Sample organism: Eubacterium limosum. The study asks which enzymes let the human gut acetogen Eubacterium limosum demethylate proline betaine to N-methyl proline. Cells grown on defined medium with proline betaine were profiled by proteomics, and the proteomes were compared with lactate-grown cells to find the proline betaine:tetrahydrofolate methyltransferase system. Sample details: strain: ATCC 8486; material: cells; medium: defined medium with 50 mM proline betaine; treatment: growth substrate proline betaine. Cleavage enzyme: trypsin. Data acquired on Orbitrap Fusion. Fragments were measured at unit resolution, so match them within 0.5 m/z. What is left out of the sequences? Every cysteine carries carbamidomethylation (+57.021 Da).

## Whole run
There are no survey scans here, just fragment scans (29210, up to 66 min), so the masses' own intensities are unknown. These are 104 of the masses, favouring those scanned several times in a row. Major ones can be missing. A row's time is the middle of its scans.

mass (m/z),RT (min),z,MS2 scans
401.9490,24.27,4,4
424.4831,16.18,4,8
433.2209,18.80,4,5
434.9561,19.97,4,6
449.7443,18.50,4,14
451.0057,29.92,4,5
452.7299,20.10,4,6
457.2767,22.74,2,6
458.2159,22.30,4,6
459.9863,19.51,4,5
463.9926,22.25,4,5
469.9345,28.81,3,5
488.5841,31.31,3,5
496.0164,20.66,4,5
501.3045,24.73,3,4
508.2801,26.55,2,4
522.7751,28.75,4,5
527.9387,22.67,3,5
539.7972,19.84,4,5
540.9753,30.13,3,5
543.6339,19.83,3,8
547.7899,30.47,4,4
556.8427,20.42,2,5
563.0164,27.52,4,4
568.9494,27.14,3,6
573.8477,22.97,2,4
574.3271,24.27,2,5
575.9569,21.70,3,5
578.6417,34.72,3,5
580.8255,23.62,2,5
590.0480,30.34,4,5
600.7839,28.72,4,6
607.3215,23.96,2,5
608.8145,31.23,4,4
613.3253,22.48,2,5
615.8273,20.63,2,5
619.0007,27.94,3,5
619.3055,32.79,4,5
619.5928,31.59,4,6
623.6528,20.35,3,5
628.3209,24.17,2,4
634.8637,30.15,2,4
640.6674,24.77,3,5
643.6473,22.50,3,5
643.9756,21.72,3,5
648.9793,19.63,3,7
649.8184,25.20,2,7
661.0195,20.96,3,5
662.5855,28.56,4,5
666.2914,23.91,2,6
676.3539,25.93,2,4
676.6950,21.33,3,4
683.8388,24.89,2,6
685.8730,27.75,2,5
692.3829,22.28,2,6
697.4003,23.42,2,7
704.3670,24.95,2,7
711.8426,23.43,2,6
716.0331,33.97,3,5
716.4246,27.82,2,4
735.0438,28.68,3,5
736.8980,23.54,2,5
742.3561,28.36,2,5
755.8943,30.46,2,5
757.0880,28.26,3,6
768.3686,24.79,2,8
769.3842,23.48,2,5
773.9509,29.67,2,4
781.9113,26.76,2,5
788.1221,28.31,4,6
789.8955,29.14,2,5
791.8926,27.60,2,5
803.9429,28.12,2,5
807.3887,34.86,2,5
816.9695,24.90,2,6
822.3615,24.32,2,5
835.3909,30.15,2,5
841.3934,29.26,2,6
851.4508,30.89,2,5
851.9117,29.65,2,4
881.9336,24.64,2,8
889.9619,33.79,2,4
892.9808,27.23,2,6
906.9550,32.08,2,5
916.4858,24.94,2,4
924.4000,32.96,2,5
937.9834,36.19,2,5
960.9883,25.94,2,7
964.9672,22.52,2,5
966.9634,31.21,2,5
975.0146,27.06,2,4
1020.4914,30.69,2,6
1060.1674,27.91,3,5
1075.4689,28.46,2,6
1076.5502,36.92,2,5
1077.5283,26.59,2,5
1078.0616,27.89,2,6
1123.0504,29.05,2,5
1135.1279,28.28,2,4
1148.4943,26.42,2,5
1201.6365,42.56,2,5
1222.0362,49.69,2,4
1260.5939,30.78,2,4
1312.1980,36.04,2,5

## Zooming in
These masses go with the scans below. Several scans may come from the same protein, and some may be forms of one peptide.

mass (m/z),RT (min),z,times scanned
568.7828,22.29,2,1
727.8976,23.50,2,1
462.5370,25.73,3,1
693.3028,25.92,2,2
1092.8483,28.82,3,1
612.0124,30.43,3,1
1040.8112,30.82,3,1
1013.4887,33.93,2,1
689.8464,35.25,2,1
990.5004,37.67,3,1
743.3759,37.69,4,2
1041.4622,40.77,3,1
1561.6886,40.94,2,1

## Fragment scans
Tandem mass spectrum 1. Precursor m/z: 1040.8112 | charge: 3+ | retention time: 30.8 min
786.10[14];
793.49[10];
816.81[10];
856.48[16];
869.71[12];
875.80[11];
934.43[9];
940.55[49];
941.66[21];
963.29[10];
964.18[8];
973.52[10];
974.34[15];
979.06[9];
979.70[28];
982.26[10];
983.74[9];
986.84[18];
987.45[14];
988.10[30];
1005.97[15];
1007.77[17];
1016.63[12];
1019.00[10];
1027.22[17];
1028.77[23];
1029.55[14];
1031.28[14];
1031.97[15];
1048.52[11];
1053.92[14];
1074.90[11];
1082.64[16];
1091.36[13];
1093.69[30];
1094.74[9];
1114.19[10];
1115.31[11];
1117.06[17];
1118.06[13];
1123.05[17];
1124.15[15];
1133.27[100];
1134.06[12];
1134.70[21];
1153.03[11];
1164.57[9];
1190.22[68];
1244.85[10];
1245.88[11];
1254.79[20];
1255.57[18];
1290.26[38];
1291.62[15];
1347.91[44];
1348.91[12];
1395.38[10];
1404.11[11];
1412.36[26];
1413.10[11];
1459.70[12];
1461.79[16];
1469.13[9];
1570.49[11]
Annotation: y20++ at 1133.27; y21++ at 1190.22; y8 at 940.55; y24++ at 1347.91; y23++ at 1290.26; y25++ at 1412.36; y8 isotope at 941.66; y22++ at 1254.79; y18++ at 1027.22; b8 at 856.48; y17++ at 983.74
Putative IDs:
* ALIEDAENPDSENDFGHNVIPMLHEEGK - high

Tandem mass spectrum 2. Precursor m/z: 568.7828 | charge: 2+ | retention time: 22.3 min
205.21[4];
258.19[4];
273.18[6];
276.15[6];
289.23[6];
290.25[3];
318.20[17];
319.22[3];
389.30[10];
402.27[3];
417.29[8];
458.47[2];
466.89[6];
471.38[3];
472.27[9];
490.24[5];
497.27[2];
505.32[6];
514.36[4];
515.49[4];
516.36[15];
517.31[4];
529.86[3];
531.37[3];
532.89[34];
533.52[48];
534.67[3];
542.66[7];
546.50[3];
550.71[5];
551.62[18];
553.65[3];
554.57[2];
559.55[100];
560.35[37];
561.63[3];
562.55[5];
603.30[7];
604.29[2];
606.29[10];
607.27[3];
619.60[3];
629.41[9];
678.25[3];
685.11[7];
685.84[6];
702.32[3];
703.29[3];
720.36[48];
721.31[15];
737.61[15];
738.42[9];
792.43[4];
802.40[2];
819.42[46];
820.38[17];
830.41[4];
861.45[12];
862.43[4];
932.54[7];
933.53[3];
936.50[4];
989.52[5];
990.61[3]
Annotation: parent-H2O++ at 559.55; y6 at 720.36; y7 at 819.42; y7 isotope at 820.38; b3 at 318.20; y6 isotope at 721.31; b8 at 861.45; y5 at 606.29; a4 at 389.30; b4 at 417.29; y8 at 932.54; y4 at 505.32; y2 at 276.15; y9 at 989.52; b8 isotope at 862.43; b5-NH3 at 514.36; b2 at 205.21; y2-H2O at 258.19; y6-NH3 at 703.29; b5 at 531.37; y5 isotope at 607.27; y6-H2O at 702.32; y8 isotope at 933.53; y7-NH3 at 802.40
Putative IDs:
* FGIVNTNDEK - very high

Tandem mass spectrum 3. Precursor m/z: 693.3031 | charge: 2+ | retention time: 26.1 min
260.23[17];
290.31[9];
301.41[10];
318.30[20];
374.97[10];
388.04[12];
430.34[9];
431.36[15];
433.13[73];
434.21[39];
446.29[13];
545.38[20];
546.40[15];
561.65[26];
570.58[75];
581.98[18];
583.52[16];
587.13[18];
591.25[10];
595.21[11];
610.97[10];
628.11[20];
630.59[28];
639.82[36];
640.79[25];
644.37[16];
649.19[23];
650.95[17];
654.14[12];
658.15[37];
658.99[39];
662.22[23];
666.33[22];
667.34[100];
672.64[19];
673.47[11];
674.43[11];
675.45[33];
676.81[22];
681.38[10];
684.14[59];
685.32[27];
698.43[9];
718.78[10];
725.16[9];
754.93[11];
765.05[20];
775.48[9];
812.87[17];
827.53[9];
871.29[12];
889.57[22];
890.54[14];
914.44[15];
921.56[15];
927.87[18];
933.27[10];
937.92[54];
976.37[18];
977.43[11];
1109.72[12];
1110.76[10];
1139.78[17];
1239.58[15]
Annotation: y9++ at 570.58; parent-H2O++ at 684.14; y7 at 889.57; y4 at 545.38; y8 at 976.37; y5 at 644.37; b10 at 1239.58; y3 at 431.36; y7 isotope at 890.54; y8 isotope at 977.43; b6-NH3 at 725.16; y6 at 775.48
Putative IDs:
* MDYSNMVNFHK - very high

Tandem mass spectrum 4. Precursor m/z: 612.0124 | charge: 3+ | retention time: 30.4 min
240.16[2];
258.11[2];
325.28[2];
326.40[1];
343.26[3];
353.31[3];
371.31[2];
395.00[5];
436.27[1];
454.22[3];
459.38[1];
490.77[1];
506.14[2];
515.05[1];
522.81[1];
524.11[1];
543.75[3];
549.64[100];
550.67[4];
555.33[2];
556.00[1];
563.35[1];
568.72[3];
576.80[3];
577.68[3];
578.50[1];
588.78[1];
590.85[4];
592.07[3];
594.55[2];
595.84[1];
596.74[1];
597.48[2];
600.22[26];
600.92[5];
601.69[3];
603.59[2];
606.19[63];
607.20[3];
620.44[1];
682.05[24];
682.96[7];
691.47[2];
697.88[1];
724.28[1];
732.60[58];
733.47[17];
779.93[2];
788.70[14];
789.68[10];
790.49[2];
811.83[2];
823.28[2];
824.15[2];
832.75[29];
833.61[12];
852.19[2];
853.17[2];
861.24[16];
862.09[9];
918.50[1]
Annotation: parent-H2O+++ at 606.19; y14++ at 732.60; y16++ at 832.75; y13++ at 682.05; y17++ at 861.24; y8 or y15++ at 788.70; b5-H2O at 454.22; a4 at 343.26; b4-H2O at 353.31; b3 at 258.11; b3-H2O at 240.16
Putative IDs:
* LGSLTFNNAKPAVLFGGK - very high

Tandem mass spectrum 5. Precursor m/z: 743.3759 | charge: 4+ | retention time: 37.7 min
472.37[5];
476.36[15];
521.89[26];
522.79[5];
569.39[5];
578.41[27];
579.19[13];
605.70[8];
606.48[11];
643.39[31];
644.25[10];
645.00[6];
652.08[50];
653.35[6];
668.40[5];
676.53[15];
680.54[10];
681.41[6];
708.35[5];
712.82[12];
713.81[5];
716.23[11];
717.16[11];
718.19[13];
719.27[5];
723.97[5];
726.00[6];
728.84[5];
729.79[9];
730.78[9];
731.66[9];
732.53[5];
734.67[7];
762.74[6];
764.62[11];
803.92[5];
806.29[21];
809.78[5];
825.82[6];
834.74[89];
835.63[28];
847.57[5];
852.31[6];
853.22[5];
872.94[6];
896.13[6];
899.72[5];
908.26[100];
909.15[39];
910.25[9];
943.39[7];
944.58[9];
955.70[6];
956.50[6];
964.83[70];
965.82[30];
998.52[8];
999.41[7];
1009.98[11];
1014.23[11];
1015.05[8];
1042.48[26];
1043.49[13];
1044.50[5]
Annotation: y17++ at 908.26; y16++ at 834.74; y18++ at 964.83; b11++ at 652.08; y18+++ at 643.39; b10++ at 578.41; b9++ at 521.89; b9 at 1042.48; y15++ at 806.29; y19+++ at 676.53; b9 isotope at 1043.49; y13++ at 712.82; y19++ at 1014.23; b12++ at 680.54; b8 at 943.39; b6-H2O at 708.35
Putative IDs:
* HSLICDGCVIFGSVENSIISHDIIVGK via the M+1 peak - high
* HSLICDGCVIFGSVEN[+0.9840]SIISHDIIVGK - very low
The 1 Da shift has two readings: isotope or deamidation.

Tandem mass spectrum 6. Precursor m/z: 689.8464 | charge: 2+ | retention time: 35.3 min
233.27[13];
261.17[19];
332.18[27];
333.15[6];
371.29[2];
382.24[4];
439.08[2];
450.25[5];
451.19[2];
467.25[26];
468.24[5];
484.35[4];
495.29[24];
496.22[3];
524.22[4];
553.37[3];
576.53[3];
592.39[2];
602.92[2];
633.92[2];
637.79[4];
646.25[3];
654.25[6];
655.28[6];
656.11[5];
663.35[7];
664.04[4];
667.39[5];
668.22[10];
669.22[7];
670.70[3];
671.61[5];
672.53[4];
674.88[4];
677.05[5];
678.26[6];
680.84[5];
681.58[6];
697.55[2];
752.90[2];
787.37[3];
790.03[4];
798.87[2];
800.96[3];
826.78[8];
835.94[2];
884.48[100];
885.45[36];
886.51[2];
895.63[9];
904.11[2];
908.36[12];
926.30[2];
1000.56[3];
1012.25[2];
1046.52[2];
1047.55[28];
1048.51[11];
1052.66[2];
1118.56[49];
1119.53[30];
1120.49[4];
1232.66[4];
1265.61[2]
Annotation: y7 at 884.48; y9 at 1118.56; y7 isotope at 885.45; y9 isotope at 1119.53; y8 at 1047.55; b3 at 332.18; a4 at 467.25; b4 at 495.29; b2 at 261.17; a2 at 233.27; y8 isotope at 1048.51; parent-H2O++ at 680.84; b10 at 1232.66; y6 at 787.37; y4 at 553.37; b5 at 592.39; y10 at 1265.61; b9 at 1046.52
Putative IDs:
* IFAYPFSGYWK - very high

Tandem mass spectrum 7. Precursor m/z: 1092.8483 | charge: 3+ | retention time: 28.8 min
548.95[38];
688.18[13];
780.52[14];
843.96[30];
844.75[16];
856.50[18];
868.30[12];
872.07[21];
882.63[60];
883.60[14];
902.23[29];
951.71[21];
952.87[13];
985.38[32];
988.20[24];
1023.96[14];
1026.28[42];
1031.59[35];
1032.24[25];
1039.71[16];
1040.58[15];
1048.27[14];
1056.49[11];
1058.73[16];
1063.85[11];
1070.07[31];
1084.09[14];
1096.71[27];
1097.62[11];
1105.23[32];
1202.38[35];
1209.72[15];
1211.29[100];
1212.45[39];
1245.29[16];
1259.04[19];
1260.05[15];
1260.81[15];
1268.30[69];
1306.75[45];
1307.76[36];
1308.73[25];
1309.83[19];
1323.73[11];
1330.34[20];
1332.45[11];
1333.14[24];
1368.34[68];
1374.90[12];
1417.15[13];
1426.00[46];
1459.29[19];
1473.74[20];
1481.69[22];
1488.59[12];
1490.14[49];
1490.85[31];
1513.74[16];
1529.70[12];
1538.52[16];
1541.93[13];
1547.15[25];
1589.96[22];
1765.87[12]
Relative to scan 1, this peptide measures about 156.11 Da heavier. The peaks in common include scan 1's b8. Shifted by that mass, divided by the ion's charge: that scan's y18++ to 1105.23 (y19++ here), y20++ to 1211.29 (y21++ here), y21++ to 1268.30 (y22++ here), y22++ to 1332.45 (y23++ here), y23++ to 1368.34 (y24++ here).
Annotation: y21++ at 1211.29; y22++ at 1268.30; y24++ at 1368.34; y15++ at 882.63; y26++ at 1490.14; y25++ at 1426.00; y9++ at 548.95; y27+++ at 1031.59; y19++ at 1105.23; b18++ at 985.38; y9 or y19-NH3++ at 1096.71; y27++ at 1547.15; b24++ at 1330.34; b26++ at 1459.29; b8 at 856.50; b14 at 1513.74; y10 at 1209.72; y13++ at 780.52; y7 at 868.30; y23-H2O++ at 1323.73; y23++ at 1332.45
Putative IDs:
* ALIEDAENPDSENDFGHNVIPMLHEEGKR - very high

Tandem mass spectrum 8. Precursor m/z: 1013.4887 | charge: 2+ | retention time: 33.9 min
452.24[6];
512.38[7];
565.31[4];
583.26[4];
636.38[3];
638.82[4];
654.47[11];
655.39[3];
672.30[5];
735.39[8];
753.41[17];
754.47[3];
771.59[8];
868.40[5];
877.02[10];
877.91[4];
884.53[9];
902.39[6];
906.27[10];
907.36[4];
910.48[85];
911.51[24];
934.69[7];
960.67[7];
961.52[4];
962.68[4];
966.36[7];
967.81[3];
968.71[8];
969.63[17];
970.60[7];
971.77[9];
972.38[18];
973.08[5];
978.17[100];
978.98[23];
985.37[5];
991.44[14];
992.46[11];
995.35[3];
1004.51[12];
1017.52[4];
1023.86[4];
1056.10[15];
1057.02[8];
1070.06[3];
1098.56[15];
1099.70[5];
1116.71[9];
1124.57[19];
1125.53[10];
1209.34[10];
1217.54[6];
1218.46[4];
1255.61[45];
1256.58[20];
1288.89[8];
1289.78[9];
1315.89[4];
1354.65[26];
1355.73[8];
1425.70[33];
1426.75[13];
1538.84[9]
Annotation: y7 at 910.48; y10 at 1255.61; y12 at 1425.70; y11 at 1354.65; y7 isotope at 911.51; y10 isotope at 1256.58; y9 at 1124.57; b8-H2O at 753.41; b11-H2O at 1098.56; y8-H2O at 991.44; y12 isotope at 1426.75; parent-H2O++ at 1004.51; b7-H2O at 654.47; y9 isotope at 1125.53; y15++ at 877.02; b9-H2O at 884.53; b11 at 1116.71; y13 at 1538.84; y11 isotope at 1355.73; b8 at 771.59; y4 at 512.38; y16++ at 934.69; b9 at 902.39; b7 at 672.30; b11-H2O isotope at 1099.70; b10 at 1017.52; b6-H2O at 583.26
Putative IDs:
* SADLTIAVMDVPWDEAHR - very high

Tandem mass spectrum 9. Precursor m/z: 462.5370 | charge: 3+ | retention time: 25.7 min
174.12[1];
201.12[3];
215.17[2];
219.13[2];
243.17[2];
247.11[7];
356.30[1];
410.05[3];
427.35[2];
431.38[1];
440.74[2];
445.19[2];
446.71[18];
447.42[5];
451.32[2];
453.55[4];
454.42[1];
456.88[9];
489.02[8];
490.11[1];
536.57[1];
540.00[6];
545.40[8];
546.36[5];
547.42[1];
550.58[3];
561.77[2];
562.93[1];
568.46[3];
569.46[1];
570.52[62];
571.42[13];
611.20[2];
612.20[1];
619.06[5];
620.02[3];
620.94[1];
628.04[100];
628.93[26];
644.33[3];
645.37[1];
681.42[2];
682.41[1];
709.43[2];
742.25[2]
The same neutral mass as scan 3, in a different charge state and at about the same time. Shared peaks include that scan's y4, y5 and y9++.
Annotation: y10++ at 628.04; y9++ at 570.52; parent-H2O+++ at 456.88; y8++ at 489.02; y4 at 545.40; b2 at 247.11; b3 at 410.05; y5 at 644.33; a2 at 219.13; b5 at 611.20; b6 at 742.25; y5 isotope at 645.37; b5 isotope at 612.20
Putative IDs:
* MDYSNMVNFHK - very high

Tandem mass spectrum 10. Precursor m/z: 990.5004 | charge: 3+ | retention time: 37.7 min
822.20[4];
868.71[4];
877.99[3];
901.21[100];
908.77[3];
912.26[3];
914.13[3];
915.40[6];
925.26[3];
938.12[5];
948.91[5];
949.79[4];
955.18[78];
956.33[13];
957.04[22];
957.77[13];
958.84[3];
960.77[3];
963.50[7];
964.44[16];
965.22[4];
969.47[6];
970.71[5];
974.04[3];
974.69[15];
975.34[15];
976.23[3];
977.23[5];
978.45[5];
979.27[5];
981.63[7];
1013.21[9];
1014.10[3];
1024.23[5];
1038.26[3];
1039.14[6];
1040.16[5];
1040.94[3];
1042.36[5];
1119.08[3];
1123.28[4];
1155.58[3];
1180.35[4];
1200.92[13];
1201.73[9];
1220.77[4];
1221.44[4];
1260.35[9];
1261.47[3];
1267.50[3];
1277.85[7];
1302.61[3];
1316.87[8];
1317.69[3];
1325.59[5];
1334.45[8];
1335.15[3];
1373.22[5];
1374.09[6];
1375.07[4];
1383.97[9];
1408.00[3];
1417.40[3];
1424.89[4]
Annotation: y18++ or y9-NH3 at 964.44; b25++ at 1383.97; y23++ at 1260.35; y9 at 981.63; b9 at 1042.36; y13 at 1424.89; b10 at 1155.58; b11 at 1302.61
Putative IDs:
* HSLICDGCVIFGSVENSIISHDIIVGK - very high

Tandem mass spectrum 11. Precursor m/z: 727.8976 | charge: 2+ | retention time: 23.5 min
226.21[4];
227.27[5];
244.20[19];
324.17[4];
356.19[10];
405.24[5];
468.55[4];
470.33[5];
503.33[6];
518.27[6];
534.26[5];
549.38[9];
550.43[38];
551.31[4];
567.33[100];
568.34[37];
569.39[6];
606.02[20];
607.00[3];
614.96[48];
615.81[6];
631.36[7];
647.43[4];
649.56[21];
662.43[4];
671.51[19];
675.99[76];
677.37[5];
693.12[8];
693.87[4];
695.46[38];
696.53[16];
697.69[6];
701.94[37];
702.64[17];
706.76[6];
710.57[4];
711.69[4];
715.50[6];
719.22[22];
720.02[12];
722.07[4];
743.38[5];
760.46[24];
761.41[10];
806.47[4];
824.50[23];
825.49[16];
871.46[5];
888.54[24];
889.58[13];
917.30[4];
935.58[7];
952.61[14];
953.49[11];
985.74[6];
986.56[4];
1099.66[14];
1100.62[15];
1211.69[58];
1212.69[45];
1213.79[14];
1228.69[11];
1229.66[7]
Annotation: y5 at 567.33; b10 at 1211.69; y10++ at 614.96; b10 isotope at 1212.69; y6 at 695.46; y9++ at 550.43; y5 isotope at 568.34; b7 at 888.54; b6 at 760.46; y7 at 824.50; parent-H2O++ at 719.22; y10-H2O++ at 606.02; y11++ at 671.51; y2 at 244.20; y6 isotope at 696.53; y9 at 1099.66; y8 at 952.61; b7 isotope at 889.58; y8 isotope at 953.49; y10 at 1228.69; b3 or y3-NH3 at 356.19; b6 isotope at 761.41; y5-H2O at 549.38; y10 isotope at 1229.66; b5 at 631.36; y8-NH3 at 935.58; b8 at 985.74; b4 at 503.33; y6-H2O at 677.37; b2 at 227.27; b6-NH3 at 743.38; y4 at 470.33; b7-NH3 at 871.46; y7-H2O at 806.47; b8 isotope at 986.56; y11-H2O++ at 662.43; y2-H2O at 226.21
Putative IDs:
* ILEFQEKPPEPK - very high

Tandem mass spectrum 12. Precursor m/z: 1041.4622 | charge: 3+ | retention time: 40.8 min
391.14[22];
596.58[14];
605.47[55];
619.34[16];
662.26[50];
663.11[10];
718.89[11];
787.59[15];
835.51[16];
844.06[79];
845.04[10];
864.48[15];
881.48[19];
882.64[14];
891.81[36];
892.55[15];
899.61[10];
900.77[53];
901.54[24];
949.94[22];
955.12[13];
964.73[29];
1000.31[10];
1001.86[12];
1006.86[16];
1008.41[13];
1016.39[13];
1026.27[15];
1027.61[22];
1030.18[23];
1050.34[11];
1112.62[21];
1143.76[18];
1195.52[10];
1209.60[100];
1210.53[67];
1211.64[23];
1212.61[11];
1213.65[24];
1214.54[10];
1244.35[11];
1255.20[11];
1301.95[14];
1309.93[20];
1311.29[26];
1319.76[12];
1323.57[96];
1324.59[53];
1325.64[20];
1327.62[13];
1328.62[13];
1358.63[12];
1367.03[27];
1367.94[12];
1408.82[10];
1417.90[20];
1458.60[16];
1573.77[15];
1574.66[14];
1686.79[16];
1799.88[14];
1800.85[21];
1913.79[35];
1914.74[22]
Annotation: y10 at 1209.60; y11 at 1323.57; b15++ at 844.06; y10 isotope at 1210.53; y10++ at 605.47; b16++ at 900.77; y11 isotope at 1324.59; y11++ at 662.26; b16-H2O++ at 891.81; b17 at 1913.79; b11 at 1213.65; b9 at 1027.61; y3 at 391.14; b17 isotope at 1914.74; y9 at 1112.62; y7 at 881.48; b15 at 1686.79; y5 at 619.34; b13 at 1458.60; b14++ at 787.59; b14 at 1573.77; b8 at 864.48; y7 isotope at 882.64; b16 at 1799.88; b14 isotope at 1574.66; b12 at 1327.62; b12 isotope at 1328.62; y12++ at 718.89; y21++ at 1255.20; b11 isotope at 1214.54; b11-H2O at 1195.52
Putative IDs:
* DVGTIQSYYDANMDLLNPACDFDLTDR - very high

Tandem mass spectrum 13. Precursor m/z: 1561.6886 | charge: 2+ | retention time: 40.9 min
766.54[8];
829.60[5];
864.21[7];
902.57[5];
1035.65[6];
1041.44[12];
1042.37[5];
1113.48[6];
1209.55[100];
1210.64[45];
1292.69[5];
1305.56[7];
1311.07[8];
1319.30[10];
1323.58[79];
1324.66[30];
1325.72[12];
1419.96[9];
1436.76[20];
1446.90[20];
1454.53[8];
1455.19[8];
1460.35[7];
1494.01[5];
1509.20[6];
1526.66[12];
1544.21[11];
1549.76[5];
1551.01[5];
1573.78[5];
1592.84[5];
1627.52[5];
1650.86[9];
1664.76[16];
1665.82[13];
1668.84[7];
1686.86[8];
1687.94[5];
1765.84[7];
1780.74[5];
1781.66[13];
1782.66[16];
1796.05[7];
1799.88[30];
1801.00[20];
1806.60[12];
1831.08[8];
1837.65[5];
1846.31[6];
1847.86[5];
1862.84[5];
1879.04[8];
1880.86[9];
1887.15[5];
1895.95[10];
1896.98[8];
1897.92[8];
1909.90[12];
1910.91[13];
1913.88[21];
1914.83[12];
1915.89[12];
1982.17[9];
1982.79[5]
The same neutral mass as scan 12, at another charge and at about the same time. The peaks in common include scan 12's b14, b15, b16, b17, y10 and y11.
Annotation: y10 at 1209.55; y11 at 1323.58; y10 isotope at 1210.64; y11 isotope at 1324.66; b16 at 1799.88; b17 at 1913.88; y12 at 1436.76; b16 isotope at 1801.00; y14 at 1664.76; y16 isotope at 1910.91; y14 isotope at 1665.82; b17 isotope at 1914.83; y16 at 1909.90; y8 at 1041.44; b17-H2O at 1895.95; y22++ at 1319.30; b15 at 1686.86; b17-H2O isotope at 1896.98; y11-H2O at 1305.56; b15-H2O at 1668.84; y8 isotope at 1042.37; y13 at 1549.76; b15 isotope at 1687.94; b14 at 1573.78
Putative IDs:
* DVGTIQSYYDANMDLLNPACDFDLTDR - high

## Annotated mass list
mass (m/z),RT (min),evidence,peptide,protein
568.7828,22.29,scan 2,FGIVNTNDEK,glgC
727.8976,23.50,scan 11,ILEFQEKPPEPK,glgC
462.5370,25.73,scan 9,MDYSNMVNFHK,glgC
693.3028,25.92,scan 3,MDYSNMVNFHK,glgC
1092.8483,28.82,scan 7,ALIEDAENPDSENDFGHNVIPMLHEEGKR,glgC
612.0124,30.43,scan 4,LGSLTFNNAKPAVLFGGK,glgC
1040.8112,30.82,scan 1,ALIEDAENPDSENDFGHNVIPMLHEEGK,glgC
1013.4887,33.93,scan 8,SADLTIAVMDVPWDEAHR,glgC
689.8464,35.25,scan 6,IFAYPFSGYWK,glgC
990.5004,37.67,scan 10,HSLICDGCVIFGSVENSIISHDIIVGK,glgC
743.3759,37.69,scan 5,HSLICDGCVIFGSVENSIISHDIIVGK via the M+1 peak,glgC
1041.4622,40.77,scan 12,DVGTIQSYYDANMDLLNPACDFDLTDR,glgC
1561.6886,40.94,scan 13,DVGTIQSYYDANMDLLNPACDFDLTDR,glgC

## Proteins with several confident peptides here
- Scans 1, 2, 3, 4, 5, 6, 7, 8, 9, 10, 11, 12 and 13: 10 peptides of Glucose-1-phosphate adenylyltransferase (glgC, A0AAC9QTF4). These scans cover residues 19-36, 133-143, 146-173, 175-186, 205-271 and 295-321 of its 375 residues.